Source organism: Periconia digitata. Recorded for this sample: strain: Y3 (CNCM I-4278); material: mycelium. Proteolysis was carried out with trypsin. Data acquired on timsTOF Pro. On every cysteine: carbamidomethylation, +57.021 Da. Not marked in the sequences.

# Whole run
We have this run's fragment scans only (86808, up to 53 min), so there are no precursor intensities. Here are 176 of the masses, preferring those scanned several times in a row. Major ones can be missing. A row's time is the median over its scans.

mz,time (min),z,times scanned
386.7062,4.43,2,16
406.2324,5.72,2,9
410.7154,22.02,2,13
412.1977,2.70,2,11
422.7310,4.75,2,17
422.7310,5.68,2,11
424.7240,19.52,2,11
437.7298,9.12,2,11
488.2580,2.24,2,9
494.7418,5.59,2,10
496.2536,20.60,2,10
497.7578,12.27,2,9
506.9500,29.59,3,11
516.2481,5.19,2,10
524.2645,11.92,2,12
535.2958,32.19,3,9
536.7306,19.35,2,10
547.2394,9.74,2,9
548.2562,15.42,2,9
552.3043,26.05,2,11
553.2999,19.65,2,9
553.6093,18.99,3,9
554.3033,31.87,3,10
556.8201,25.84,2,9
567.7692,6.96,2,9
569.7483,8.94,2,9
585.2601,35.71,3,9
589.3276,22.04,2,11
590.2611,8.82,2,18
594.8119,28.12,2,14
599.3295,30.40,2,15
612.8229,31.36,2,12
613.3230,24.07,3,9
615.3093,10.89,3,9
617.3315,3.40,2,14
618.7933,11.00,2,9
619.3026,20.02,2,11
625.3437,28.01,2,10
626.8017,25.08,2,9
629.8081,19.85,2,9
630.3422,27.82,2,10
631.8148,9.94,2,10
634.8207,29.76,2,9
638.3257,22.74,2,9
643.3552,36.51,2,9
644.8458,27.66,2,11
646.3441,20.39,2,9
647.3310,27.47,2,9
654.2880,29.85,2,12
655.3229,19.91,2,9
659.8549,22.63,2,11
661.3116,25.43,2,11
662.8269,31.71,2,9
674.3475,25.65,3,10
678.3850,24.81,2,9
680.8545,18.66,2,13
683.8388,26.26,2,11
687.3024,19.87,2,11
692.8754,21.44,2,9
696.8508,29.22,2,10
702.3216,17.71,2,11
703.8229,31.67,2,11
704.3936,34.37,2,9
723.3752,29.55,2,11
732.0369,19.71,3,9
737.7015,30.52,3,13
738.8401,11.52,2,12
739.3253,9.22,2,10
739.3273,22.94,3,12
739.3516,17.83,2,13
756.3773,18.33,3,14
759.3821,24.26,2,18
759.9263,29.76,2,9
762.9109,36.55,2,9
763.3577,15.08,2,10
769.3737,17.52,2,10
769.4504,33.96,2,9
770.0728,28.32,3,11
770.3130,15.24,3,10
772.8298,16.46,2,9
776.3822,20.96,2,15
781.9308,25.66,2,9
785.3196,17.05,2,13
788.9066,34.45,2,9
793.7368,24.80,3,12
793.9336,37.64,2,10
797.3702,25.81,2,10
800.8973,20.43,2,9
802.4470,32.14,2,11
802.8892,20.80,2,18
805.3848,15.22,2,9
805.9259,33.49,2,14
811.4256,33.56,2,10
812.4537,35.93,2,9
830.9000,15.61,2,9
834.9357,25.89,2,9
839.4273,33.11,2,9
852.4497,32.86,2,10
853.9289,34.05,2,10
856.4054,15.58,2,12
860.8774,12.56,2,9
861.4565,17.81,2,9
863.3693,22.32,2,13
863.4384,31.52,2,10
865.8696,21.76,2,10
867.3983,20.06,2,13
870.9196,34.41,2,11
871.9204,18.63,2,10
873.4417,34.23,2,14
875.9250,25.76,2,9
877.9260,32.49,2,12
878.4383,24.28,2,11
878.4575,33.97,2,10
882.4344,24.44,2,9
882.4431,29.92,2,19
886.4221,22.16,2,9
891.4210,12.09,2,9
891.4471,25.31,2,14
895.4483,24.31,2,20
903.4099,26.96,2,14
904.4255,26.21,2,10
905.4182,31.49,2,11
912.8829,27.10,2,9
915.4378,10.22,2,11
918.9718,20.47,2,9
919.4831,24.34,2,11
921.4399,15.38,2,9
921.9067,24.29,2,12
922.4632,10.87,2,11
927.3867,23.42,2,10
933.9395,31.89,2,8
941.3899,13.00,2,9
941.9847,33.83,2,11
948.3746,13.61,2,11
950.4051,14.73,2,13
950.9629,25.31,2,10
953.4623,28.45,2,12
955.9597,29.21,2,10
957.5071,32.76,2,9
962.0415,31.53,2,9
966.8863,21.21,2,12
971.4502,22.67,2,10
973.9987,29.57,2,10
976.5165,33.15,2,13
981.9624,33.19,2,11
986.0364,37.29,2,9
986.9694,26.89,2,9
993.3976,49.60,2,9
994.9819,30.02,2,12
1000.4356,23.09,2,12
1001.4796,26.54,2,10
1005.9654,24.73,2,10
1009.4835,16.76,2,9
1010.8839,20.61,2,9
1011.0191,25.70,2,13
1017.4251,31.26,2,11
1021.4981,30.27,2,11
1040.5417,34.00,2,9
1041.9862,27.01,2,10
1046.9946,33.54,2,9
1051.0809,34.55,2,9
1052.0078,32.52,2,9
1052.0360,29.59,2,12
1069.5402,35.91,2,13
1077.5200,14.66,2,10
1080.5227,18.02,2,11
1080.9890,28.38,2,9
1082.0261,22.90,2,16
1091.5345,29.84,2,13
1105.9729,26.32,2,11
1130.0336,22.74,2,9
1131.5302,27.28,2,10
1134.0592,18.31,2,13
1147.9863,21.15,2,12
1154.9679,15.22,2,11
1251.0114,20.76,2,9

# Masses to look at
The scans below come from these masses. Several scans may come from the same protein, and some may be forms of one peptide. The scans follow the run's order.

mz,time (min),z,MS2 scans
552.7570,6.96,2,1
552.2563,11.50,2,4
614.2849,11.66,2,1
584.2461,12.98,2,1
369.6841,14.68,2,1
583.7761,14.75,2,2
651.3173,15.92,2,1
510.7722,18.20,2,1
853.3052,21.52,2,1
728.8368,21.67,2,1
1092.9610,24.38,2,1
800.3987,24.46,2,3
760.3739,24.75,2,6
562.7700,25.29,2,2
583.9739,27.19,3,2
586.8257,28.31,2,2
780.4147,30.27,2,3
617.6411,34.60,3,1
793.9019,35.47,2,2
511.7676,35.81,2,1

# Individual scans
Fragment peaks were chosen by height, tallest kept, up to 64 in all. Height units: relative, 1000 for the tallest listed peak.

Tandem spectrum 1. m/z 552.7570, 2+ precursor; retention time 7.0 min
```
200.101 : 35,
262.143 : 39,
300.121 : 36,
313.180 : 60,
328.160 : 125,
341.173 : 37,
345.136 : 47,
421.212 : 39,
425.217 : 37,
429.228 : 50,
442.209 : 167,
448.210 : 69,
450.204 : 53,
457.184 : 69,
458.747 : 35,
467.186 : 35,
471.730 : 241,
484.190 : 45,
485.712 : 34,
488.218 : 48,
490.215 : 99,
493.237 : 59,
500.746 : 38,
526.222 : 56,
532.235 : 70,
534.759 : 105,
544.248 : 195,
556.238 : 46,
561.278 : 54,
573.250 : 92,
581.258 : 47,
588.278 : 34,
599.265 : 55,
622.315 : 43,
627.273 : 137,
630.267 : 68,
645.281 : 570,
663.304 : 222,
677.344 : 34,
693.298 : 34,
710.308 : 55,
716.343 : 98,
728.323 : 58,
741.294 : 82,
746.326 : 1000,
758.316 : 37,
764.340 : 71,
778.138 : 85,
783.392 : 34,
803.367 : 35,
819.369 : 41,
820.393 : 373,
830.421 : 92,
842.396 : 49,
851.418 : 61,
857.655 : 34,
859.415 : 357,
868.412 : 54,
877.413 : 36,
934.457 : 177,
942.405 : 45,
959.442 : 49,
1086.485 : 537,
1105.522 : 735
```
Proposed sequence: none found

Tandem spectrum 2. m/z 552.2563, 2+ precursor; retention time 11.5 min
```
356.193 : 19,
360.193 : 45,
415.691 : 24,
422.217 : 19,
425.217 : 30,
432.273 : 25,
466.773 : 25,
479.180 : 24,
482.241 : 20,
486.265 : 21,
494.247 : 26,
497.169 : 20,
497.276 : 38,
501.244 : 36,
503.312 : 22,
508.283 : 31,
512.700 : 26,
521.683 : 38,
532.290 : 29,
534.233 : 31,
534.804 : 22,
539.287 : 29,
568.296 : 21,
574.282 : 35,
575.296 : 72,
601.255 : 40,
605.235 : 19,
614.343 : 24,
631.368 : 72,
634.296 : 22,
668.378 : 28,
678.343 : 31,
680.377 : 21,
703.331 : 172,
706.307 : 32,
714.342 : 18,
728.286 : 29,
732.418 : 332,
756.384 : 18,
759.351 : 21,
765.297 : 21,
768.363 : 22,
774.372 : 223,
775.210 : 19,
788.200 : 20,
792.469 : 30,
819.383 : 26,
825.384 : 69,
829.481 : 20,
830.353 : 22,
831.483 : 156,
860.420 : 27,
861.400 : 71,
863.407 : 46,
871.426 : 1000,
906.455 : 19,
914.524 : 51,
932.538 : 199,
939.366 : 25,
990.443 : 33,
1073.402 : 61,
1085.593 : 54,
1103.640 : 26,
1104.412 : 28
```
Proposed sequence: TMPAEDVNAR - probable, 90%
From: Uncharacterized protein (PDIGIT_LOCUS11832, A0A9W4UNT5)
Assignments: y8 (871.43), y7 (774.37), y6 (703.33), y3 (360.19)

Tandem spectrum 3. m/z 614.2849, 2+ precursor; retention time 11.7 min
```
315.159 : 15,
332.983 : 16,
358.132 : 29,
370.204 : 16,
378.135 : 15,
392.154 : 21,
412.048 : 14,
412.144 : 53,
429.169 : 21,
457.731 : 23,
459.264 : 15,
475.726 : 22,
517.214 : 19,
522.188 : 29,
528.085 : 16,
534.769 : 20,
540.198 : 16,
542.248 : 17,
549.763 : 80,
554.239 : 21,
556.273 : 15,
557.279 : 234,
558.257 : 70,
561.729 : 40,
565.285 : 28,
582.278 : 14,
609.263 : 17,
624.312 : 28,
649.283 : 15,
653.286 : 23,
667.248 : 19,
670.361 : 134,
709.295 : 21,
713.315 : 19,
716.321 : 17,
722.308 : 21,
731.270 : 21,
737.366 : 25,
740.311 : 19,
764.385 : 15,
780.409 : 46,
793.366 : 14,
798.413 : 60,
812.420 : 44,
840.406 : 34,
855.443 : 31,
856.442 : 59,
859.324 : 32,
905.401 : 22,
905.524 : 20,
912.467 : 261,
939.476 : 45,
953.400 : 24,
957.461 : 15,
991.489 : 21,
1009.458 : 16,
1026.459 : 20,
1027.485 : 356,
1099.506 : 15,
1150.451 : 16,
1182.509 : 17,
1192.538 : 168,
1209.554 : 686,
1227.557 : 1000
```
Proposed sequence: EADGGQISWHK - confident, 99%
From: Uncharacterized protein (PDIGIT_LOCUS11832, A0A9W4UNT5)
Assignments: parent (1227.56), y9 (1027.49), y8 (912.47), y4 (557.28), y5 (670.36), y10(2+) (549.76), y6 (798.41), b5-H2O (412.14), y6-H2O (780.41), y7 (855.44), int. DGGQ (358.13), b7-H2O (653.29), b8-H2O (740.31), b6-H2O (540.20), y9-H2O (1009.46)

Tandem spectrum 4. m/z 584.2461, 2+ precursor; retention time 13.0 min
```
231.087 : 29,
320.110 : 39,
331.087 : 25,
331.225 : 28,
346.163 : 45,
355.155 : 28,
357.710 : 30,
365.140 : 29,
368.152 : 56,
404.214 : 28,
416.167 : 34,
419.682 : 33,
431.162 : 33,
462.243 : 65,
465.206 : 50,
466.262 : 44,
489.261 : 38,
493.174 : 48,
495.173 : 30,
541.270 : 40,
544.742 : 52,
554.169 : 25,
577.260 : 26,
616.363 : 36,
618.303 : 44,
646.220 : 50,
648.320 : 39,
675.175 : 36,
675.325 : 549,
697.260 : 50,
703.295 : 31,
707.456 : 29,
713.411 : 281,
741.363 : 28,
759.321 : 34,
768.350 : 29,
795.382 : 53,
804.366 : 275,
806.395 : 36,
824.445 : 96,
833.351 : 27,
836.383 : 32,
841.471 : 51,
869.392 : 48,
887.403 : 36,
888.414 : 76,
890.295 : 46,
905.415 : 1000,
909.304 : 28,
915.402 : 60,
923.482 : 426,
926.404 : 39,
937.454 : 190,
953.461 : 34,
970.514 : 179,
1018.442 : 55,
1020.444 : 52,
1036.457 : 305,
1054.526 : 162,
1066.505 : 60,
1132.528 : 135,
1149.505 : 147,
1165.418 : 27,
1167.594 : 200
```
Proposed sequence: MMTEGENDLK - confident, 99%
From: Uncharacterized protein (PDIGIT_LOCUS14286, A0A9W4US65)
Assignments: y8 (905.42), y6 (675.33), y9 (1036.46), y7 (804.37), y9-H2O (1018.44), b4 (493.17), b8-H2O (890.30), y5 (618.30), y4 (489.26), y8-H2O (887.40)

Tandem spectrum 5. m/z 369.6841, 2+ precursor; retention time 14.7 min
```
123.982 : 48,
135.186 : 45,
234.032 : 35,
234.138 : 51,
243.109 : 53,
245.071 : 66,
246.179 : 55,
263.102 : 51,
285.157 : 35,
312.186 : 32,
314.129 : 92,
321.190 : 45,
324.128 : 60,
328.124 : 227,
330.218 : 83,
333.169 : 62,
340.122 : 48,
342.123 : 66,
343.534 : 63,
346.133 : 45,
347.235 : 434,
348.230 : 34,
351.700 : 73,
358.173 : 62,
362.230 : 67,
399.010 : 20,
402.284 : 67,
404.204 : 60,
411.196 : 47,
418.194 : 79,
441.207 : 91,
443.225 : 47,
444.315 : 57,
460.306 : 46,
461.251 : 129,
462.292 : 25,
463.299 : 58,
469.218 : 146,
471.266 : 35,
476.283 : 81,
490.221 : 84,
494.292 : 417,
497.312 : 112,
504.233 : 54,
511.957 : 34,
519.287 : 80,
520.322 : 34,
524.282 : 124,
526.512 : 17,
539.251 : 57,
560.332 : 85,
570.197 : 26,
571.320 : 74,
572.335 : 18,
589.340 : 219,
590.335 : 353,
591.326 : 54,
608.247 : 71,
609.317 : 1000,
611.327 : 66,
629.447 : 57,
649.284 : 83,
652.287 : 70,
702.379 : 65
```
Proposed sequence: none found

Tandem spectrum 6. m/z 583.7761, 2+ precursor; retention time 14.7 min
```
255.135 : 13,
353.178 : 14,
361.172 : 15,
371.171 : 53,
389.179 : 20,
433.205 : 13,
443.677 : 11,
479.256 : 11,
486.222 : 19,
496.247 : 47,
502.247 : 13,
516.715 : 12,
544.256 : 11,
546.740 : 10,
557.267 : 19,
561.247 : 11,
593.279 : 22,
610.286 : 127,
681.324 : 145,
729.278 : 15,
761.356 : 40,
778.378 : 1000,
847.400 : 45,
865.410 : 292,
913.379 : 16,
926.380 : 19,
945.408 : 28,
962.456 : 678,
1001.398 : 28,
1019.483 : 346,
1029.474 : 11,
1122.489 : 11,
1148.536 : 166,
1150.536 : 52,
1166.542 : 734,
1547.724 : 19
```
Proposed sequence: FGPSPANGYTR - confident, 99%
From: MARVEL domain-containing protein (PDIGIT_LOCUS1678, A0A9W4XQ81)
Assignments: y7 (778.38), parent (1166.54), y9 (962.46), y10 (1019.48), y8 (865.41), y6 (681.32), y5 (610.29), b4-H2O (371.17), y4 (496.25), y8-H2O (847.40), y7-NH3 (761.36), b4 (389.18), b6 (557.27), int. PSPA (353.18), y8(2+) (433.21)

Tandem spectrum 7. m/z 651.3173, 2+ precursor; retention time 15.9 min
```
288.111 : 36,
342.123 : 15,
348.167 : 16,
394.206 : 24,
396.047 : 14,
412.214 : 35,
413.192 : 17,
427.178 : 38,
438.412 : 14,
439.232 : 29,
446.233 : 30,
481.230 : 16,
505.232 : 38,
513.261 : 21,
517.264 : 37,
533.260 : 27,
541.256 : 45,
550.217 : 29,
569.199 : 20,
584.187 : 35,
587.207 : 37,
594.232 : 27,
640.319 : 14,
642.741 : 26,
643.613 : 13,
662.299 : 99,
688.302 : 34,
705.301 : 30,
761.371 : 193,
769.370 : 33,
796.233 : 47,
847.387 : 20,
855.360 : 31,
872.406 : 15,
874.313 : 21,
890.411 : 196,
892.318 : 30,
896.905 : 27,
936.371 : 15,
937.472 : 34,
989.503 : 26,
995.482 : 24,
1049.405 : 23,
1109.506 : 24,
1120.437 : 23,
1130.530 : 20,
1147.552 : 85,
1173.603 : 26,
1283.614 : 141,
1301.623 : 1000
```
Proposed sequence: GPGTVEVESVGDR - confident, 99%
From: Pirin N-terminal domain-containing protein (PDIGIT_LOCUS4318, A0A9W4XGY7)
Assignments: parent (1301.62), y8 (890.41), y7 (761.37), y6 (662.30), y11 (1147.55), b6 (541.26), b5 (412.21), b10-H2O (937.47), b8 (769.37), y4 (446.23), y5 (533.26), y9 (989.50), b5-H2O (394.21), b12-H2O (1109.51), a6 (513.26), y11-NH3 (1130.53), y8-H2O (872.41), b7 (640.32)

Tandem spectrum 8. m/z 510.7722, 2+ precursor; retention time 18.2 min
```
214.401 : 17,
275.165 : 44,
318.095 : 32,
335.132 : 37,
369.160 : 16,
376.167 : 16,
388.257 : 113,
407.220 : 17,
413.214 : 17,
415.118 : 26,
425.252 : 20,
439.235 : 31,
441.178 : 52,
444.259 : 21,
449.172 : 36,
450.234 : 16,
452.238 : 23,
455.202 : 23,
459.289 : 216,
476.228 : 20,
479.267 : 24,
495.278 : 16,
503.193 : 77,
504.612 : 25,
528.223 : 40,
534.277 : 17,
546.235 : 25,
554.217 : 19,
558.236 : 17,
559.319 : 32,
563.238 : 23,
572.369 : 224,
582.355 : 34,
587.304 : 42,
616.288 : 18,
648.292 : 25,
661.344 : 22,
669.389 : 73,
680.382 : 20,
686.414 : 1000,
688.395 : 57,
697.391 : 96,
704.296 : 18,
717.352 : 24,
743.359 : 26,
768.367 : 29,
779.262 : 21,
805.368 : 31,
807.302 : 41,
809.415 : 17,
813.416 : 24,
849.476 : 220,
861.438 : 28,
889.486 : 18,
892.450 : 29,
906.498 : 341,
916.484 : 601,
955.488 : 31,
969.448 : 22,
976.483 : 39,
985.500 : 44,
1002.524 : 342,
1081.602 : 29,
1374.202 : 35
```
Proposed sequence: NGYNIAIGAK - confident, 99%
From: Uncharacterized protein (PDIGIT_LOCUS920, A0A9W4XJZ1)
Assignments: y7 (686.41), y9 (906.50), y6 (572.37), y8 (849.48), y5 (459.29), y7-NH3 (669.39), b3 (335.13), b4 (449.17)

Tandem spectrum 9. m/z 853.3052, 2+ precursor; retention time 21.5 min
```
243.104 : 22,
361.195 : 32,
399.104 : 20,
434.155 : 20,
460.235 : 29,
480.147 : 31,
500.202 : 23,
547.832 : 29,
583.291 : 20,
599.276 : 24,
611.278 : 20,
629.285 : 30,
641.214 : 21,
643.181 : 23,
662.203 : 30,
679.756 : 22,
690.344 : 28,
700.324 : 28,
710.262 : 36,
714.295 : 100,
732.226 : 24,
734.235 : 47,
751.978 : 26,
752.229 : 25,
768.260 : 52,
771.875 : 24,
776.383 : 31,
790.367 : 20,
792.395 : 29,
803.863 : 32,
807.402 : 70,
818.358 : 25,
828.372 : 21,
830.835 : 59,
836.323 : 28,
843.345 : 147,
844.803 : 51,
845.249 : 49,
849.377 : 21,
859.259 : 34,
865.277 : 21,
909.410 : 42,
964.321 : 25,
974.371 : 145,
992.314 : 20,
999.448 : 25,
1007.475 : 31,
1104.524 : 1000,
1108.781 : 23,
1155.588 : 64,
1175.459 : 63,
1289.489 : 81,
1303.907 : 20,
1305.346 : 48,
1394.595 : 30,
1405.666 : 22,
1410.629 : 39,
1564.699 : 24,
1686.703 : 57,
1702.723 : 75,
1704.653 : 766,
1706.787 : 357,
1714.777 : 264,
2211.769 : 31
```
Proposed sequence: no confident match

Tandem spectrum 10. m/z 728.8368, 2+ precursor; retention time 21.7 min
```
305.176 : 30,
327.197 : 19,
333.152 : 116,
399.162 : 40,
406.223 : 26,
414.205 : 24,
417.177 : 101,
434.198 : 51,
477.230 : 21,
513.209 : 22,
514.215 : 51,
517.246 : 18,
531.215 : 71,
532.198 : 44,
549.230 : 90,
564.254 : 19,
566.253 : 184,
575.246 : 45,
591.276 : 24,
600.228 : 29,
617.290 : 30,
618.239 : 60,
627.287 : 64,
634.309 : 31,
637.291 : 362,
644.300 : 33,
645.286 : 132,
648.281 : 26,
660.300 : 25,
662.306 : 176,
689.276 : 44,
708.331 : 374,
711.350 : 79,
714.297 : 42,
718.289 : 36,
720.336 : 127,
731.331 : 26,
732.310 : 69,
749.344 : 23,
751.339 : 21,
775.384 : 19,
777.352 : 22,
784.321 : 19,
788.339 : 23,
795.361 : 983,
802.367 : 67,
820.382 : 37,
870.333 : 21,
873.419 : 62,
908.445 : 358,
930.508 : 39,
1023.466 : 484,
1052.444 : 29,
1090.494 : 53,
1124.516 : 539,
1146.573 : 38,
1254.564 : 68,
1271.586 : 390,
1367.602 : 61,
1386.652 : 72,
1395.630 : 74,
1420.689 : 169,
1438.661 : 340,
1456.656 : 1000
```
Proposed sequence: ANFTDLSAACTTGK - confident, 99%
From: Uncharacterized protein (PDIGIT_LOCUS920, A0A9W4XJZ1)
Assignments: parent (1456.66), y8 (795.36), y11 (1124.52), y10 (1023.47), y12 (1271.59), y7 (708.33), y6 (637.29), y9 (908.45), y5 (566.25), b6 (662.31), b6-NH3 (645.29), parent-NH3(2+) (720.34), b3 (333.15), b4-NH3 (417.18), b5 (549.23), b5-H2O (531.22), b7-NH3 (732.31), y12-NH3 (1254.56), b8-H2O (802.37), y12-H2O(2+) (627.29), b9-H2O (873.42), y13-H2O (1367.60), b4 (434.20), b5-NH3 (532.20), b8 (820.38), b6-H2O (644.30), a6 (634.31), y3 (305.18), b7-H2O (731.33), y4 (406.22), b7 (749.34), y8-H2O (777.35), int. FTDL (477.23)

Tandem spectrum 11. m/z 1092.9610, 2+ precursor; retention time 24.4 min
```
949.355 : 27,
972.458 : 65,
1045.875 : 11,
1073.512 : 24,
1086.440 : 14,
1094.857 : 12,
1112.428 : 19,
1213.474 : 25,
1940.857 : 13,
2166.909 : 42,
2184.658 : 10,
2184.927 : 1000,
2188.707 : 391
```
Proposed sequence: DGASSCSGQVYTPLGDGPSDSK - possible, 60%
From: MARVEL domain-containing protein (PDIGIT_LOCUS1678, A0A9W4XQ81), if the peptide is right
Assignments: parent (2184.93), y10 (972.46), b12 (1213.47), y11 (1073.51), b11 (1112.43)

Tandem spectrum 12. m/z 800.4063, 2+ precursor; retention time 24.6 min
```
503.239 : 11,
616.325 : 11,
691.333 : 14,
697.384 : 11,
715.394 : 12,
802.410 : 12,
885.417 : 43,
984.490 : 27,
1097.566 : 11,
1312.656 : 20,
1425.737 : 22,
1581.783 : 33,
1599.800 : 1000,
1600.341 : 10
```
Proposed sequence: SSLSQLVGHETWQK - probable, 90%
From: Uncharacterized protein (PDIGIT_LOCUS920, A0A9W4XJZ1)
Assignments: parent (1599.80), y7 (885.42), y8 (984.49), y12 (1425.74), y11 (1312.66), y5 (691.33), b7 (715.39), b5 (503.24), b6 (616.33), b7-H2O (697.38), y9 (1097.57)

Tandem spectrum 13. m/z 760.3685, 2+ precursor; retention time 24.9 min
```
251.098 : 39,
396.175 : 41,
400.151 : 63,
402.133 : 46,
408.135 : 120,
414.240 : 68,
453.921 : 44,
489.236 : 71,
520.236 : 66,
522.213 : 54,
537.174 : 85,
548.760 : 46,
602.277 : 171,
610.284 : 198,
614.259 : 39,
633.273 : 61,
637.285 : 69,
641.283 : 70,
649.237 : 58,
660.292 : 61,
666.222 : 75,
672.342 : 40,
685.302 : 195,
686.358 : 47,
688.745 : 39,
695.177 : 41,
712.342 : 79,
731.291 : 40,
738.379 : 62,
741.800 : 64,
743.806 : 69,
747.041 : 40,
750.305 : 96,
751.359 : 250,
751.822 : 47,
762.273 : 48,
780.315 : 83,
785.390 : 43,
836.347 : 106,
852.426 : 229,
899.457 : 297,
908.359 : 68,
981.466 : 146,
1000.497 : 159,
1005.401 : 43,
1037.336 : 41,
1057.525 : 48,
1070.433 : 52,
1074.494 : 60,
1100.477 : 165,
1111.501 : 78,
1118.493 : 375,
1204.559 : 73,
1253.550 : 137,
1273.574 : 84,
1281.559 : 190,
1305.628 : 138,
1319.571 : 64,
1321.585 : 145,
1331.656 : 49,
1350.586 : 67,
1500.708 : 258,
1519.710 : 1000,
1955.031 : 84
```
Proposed sequence: VDTFGTGGLEEPAAR - probable, 90%
From: Uncharacterized protein (PDIGIT_LOCUS14286, A0A9W4US65)
Assignments: y9 (899.46), parent-H2O(2+) (751.36), y10 (1000.50), y13 (1305.63), y4 (414.24), b5 (520.24), b7-H2O (660.29), y11 (1057.53), y6 (672.34)

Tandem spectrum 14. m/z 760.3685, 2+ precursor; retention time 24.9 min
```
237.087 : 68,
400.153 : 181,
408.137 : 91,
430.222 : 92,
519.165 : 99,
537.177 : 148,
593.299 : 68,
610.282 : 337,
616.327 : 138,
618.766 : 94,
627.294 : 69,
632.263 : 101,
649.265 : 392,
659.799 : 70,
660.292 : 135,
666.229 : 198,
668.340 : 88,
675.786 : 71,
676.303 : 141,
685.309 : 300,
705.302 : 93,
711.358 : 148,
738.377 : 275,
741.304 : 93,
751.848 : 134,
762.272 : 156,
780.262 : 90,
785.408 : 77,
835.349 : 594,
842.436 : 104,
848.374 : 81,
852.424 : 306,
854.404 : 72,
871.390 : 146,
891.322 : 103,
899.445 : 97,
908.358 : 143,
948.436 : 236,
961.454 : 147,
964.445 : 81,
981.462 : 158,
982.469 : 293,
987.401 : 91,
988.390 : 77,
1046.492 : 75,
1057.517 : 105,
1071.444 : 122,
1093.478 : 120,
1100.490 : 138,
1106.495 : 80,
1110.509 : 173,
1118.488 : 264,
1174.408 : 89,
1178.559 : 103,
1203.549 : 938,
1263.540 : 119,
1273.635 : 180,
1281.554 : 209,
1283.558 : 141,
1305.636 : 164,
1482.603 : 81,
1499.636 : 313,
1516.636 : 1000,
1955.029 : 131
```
The same precursor as scan 13 and at about the same time. Shared peaks include that scan's y9, y11 and y13.
Proposed sequence: VDTFGTGGLEEPAAR - confident, 99%
From: Uncharacterized protein (PDIGIT_LOCUS14286, A0A9W4US65)
Assignments: b12 (1203.55), y13 (1305.64), b7-H2O (660.29), parent-NH3(2+) (751.85), y11 (1057.52), y8 (842.44), y9 (899.45), b11 (1106.50), y7 (785.41)
Probable second peptide in the scan: SNDPSALWCGEAGR [z=2] - y6 (649.27), b7 (685.31), y7 (835.35), b8 (871.39), y8 (948.44)

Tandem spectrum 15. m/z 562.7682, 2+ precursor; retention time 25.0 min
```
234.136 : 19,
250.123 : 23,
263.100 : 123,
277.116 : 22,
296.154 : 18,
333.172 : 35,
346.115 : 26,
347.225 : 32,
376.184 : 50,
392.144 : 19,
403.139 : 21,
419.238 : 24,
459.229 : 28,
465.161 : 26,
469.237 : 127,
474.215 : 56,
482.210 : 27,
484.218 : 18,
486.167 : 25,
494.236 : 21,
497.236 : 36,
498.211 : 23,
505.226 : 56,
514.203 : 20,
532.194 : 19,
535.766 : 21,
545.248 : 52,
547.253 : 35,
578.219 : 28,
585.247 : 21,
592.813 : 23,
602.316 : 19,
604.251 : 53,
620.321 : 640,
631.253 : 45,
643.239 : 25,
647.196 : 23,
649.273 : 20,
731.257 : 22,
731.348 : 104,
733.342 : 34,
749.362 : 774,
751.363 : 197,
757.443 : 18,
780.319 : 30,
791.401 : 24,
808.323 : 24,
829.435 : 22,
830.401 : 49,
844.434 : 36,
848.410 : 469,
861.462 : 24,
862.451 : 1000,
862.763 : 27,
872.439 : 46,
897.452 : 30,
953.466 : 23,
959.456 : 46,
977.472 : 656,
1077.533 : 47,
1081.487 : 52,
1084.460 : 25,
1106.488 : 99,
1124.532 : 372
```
Proposed sequence: FDLEGSELSK - confident, 99%
From: Uncharacterized protein (PDIGIT_LOCUS920, A0A9W4XJZ1)
Assignments: y8 (862.45), y7 (749.36), y9 (977.47), y6 (620.32), parent (1124.53), b2 (263.10), y7-H2O (731.35), b4 (505.23), b3 (376.18), y9-H2O (959.46), y8-H2O (844.43), y3 (347.23), b6 (649.27), y6-H2O (602.32)

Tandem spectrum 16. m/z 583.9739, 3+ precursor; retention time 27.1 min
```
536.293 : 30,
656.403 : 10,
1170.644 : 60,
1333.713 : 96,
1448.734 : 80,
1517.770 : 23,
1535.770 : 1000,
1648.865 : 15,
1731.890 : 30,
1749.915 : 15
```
Proposed sequence: TISDYVGSDRPLTGLR - probable, 90%
From: Uncharacterized protein (PDIGIT_LOCUS920, A0A9W4XJZ1)
Assignments: y14 (1535.77), y12 (1333.71), y13 (1448.73), y11 (1170.64), y10(2+) (536.29), y14-H2O (1517.77), y15 (1648.87), y6 (656.40)

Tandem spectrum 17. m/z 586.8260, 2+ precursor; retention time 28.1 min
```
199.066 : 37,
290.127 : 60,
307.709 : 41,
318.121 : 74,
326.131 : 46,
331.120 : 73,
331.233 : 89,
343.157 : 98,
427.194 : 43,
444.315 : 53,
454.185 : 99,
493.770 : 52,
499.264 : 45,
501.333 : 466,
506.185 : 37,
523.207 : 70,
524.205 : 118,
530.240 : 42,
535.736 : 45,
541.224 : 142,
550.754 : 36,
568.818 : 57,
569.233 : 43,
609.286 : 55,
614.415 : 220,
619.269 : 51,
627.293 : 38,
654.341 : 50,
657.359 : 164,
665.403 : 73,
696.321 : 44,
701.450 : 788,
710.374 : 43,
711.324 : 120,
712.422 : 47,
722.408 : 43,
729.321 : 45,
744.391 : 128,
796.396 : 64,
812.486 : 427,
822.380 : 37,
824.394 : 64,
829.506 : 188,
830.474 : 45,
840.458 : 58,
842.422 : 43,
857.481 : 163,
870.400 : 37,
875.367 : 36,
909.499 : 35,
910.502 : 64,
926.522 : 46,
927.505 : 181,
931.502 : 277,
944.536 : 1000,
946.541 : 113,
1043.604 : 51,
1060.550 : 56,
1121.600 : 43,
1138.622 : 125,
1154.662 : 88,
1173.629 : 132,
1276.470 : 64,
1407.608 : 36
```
Proposed sequence: EVDQSLGLLAK - confident, 99%
From: Uncharacterized protein (PDIGIT_LOCUS920, A0A9W4XJZ1)
Assignments: y9 (944.54), y7 (701.45), y5 (501.33), y8-NH3 (812.49), y6 (614.42), y8 (829.51), y9-NH3 (927.51), b5-H2O (541.22), b7-H2O (711.32), b4-H2O (454.19), int. VDQ (343.16), y3 (331.23), int. DQS (331.12), b8-H2O (824.39), y4 (444.32), y10 (1043.60), y9-H2O (926.52), b3-H2O (326.13), b8 (842.42), y6(2+) (307.71)

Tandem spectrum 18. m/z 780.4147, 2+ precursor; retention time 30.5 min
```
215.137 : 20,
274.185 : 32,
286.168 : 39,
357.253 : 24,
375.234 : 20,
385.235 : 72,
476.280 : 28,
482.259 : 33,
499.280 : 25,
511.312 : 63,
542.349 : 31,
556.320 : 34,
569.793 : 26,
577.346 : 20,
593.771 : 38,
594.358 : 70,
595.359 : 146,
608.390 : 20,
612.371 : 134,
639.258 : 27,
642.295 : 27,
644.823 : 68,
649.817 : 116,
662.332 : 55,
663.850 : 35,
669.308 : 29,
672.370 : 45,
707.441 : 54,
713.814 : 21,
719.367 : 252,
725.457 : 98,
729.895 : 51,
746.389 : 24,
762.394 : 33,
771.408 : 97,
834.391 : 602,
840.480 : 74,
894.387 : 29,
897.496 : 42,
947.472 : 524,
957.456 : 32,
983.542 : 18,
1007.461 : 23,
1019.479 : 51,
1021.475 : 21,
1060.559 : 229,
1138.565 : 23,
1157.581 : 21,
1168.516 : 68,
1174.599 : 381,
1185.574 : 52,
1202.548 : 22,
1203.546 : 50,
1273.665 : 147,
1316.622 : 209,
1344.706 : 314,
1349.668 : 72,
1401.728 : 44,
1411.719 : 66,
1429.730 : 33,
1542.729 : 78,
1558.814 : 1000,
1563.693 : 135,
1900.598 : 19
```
Proposed sequence: unidentified

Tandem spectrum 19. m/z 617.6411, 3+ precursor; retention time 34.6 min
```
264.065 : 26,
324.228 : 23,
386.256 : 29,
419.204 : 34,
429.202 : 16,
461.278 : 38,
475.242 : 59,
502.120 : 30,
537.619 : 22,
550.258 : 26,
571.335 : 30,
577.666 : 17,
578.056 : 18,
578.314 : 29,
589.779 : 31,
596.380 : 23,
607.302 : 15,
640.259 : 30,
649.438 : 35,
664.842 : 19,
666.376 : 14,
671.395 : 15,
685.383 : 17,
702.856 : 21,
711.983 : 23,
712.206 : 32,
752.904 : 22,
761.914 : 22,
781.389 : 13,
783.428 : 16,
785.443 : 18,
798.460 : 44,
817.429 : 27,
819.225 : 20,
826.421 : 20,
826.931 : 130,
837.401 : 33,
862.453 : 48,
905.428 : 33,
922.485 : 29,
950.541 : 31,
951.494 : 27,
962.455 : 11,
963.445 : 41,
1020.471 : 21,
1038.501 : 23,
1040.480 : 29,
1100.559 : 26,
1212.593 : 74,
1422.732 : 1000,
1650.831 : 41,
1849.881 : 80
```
Proposed sequence: EAEVPLLHGFEEDPLR - probable, 90%
From: Uncharacterized protein (PDIGIT_LOCUS920, A0A9W4XJZ1)
Assignments: y12 (1422.73), y10 (1212.59), y14 (1650.83), y7 (905.43), y9(2+) (550.26), int. PLL (324.23), y12-H2O(2+) (702.86), b4 (429.20), y8 (962.46)

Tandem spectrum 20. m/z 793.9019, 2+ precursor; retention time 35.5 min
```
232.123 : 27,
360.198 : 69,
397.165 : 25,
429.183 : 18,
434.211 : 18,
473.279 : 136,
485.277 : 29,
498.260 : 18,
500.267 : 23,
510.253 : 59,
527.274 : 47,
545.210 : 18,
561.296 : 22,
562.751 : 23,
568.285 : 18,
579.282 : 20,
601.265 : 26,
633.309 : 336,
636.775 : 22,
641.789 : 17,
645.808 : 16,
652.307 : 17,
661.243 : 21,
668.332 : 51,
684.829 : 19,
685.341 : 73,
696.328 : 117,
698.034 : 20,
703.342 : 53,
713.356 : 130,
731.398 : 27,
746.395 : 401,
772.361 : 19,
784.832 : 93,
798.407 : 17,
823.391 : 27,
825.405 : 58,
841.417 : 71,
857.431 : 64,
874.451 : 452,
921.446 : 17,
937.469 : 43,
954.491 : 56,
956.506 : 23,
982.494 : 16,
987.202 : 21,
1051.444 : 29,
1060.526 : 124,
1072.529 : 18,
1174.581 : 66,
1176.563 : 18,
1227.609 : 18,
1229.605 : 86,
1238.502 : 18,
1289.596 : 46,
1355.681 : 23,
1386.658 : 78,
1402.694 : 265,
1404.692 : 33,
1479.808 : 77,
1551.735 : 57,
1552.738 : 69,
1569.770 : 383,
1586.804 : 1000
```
Proposed sequence: AILDNWQLCLQGR - confident, 99%
From: Uncharacterized protein (PDIGIT_LOCUS920, A0A9W4XJZ1)
Assignments: parent (1586.80), y7 (874.45), y6 (746.40), y5 (633.31), y11 (1402.69), y4 (473.28), b6 (713.36), y8 (1060.53), b6-NH3 (696.33), b7 (841.42), y3 (360.20), y9 (1174.58), y7-NH3 (857.43), b5-NH3 (510.25), b8 (954.49), b5 (527.27), y10 (1289.60), b8-NH3 (937.47), b7-H2O (823.39), b11 (1355.68), y9-NH3(2+) (579.28), b10 (1227.61), int. NWQ (429.18)

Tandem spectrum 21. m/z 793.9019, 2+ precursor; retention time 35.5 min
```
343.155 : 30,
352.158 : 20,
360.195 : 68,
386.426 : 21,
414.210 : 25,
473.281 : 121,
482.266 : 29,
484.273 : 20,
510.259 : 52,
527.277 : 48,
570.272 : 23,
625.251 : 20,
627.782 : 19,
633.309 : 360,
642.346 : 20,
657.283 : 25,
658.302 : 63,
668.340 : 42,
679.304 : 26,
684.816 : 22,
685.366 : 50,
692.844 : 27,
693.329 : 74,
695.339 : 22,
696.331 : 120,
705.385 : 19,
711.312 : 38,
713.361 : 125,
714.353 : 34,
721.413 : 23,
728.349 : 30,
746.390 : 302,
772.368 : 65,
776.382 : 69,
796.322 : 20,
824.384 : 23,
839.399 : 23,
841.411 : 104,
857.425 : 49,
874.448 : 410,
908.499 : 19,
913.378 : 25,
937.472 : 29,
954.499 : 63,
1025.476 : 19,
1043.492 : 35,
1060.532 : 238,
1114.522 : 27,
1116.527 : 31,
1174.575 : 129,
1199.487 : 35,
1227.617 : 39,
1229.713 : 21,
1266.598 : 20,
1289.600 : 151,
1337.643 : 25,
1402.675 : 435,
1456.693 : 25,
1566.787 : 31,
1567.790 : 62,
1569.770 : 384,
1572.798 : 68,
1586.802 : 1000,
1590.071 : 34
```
Same precursor as scan 20 and at about the same time. Recurring here: that scan's y4, y5, y6, y7, y8, y9, y10 and y11.
Proposed sequence: AILDNWQLCLQGR - confident, 99%
From: Uncharacterized protein (PDIGIT_LOCUS920, A0A9W4XJZ1)
Assignments: parent (1586.80), y11 (1402.68), y7 (874.45), y5 (633.31), y6 (746.39), y8 (1060.53), y10 (1289.60), y9 (1174.58), b6 (713.36), y4 (473.28), b6-NH3 (696.33), b7 (841.41), y11-NH3(2+) (693.33), y3 (360.20), b8 (954.50), b5-NH3 (510.26), a6 (685.37), y7-NH3 (857.43), b5 (527.28), b10 (1227.62), y8-NH3 (1043.49), b8-NH3 (937.47), y11-H2O(2+) (692.84), b9 (1114.52), b11-H2O (1337.64), b7-NH3 (824.38), b6-H2O (695.34)

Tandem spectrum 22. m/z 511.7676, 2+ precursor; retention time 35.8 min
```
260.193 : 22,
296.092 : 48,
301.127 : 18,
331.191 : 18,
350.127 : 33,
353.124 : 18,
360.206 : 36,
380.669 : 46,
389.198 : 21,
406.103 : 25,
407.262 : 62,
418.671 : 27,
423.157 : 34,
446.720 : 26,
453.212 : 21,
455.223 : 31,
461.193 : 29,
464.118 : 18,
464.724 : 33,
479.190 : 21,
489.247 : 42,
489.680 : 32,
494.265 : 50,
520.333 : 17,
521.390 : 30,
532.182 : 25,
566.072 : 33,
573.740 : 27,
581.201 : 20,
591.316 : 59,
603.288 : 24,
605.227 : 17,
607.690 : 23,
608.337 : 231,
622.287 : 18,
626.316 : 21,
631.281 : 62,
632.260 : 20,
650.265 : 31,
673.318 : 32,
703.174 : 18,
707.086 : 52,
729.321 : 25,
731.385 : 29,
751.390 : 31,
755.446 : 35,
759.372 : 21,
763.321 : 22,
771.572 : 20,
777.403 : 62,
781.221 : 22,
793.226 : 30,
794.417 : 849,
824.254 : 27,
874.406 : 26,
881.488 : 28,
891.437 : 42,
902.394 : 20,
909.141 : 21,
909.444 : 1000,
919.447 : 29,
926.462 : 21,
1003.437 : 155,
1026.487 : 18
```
Proposed sequence: LDWNSFLK - confident, 99%
From: Uncharacterized protein (PDIGIT_LOCUS14286, A0A9W4US65)
Assignments: y7 (909.44), y6 (794.42), y5 (608.34), y3 (407.26), y5-NH3 (591.32), y7-H2O (891.44), y7(2+) (455.22), y2 (260.19), y6-NH3(2+) (389.20), int. WN (301.13)

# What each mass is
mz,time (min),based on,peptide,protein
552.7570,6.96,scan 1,unlabelled,-
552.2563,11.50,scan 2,TMPAEDVNAR,Uncharacterized protein (A0A9W4UNT5)
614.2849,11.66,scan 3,EADGGQISWHK,Uncharacterized protein (A0A9W4UNT5)
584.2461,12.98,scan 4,MMTEGENDLK,Uncharacterized protein (A0A9W4US65)
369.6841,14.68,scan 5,unlabelled,-
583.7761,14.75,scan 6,FGPSPANGYTR,MARVEL domain-containing protein (A0A9W4XQ81)
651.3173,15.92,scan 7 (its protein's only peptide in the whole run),GPGTVEVESVGDR,Pirin N-terminal domain-containing protein (A0A9W4XGY7) (rests on one peptide)
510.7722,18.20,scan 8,NGYNIAIGAK,Uncharacterized protein (A0A9W4XJZ1)
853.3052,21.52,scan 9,unlabelled,-
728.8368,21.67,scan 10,ANFTDLSAACTTGK,Uncharacterized protein (A0A9W4XJZ1)
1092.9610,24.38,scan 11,DGASSCSGQVYTPLGDGPSDSK (uncertain),"MARVEL domain-containing protein (A0A9W4XQ81), if the peptide is right"
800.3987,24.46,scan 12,SSLSQLVGHETWQK,Uncharacterized protein (A0A9W4XJZ1)
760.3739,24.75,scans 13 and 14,VDTFGTGGLEEPAAR,Uncharacterized protein (A0A9W4US65)
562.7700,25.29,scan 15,FDLEGSELSK,Uncharacterized protein (A0A9W4XJZ1)
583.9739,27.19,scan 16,TISDYVGSDRPLTGLR,Uncharacterized protein (A0A9W4XJZ1)
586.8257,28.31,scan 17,EVDQSLGLLAK,Uncharacterized protein (A0A9W4XJZ1)
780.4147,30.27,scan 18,unlabelled,-
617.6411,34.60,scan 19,EAEVPLLHGFEEDPLR,Uncharacterized protein (A0A9W4XJZ1)
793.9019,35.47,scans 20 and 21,AILDNWQLCLQGR,Uncharacterized protein (A0A9W4XJZ1)
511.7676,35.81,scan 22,LDWNSFLK,Uncharacterized protein (A0A9W4US65)

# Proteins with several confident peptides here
- Scans 2 and 3: 2 peptides of Uncharacterized protein (PDIGIT_LOCUS11832, A0A9W4UNT5). These scans cover residues 72-82 and 118-127 of its 145 residues.
- Scans 4, 13, 14 and 22: 3 peptides of Uncharacterized protein (PDIGIT_LOCUS14286, A0A9W4US65). These scans cover residues 498-512, 702-711 and 976-983 of its 1640 residues.
- Scans 8, 10, 12, 15, 16, 17, 19, 20 and 21: 8 peptides of Uncharacterized protein (PDIGIT_LOCUS920, A0A9W4XJZ1). These scans cover residues 49-62, 141-156, 182-210, 220-229, 239-248, 344-354 and 408-421 of its 476 residues.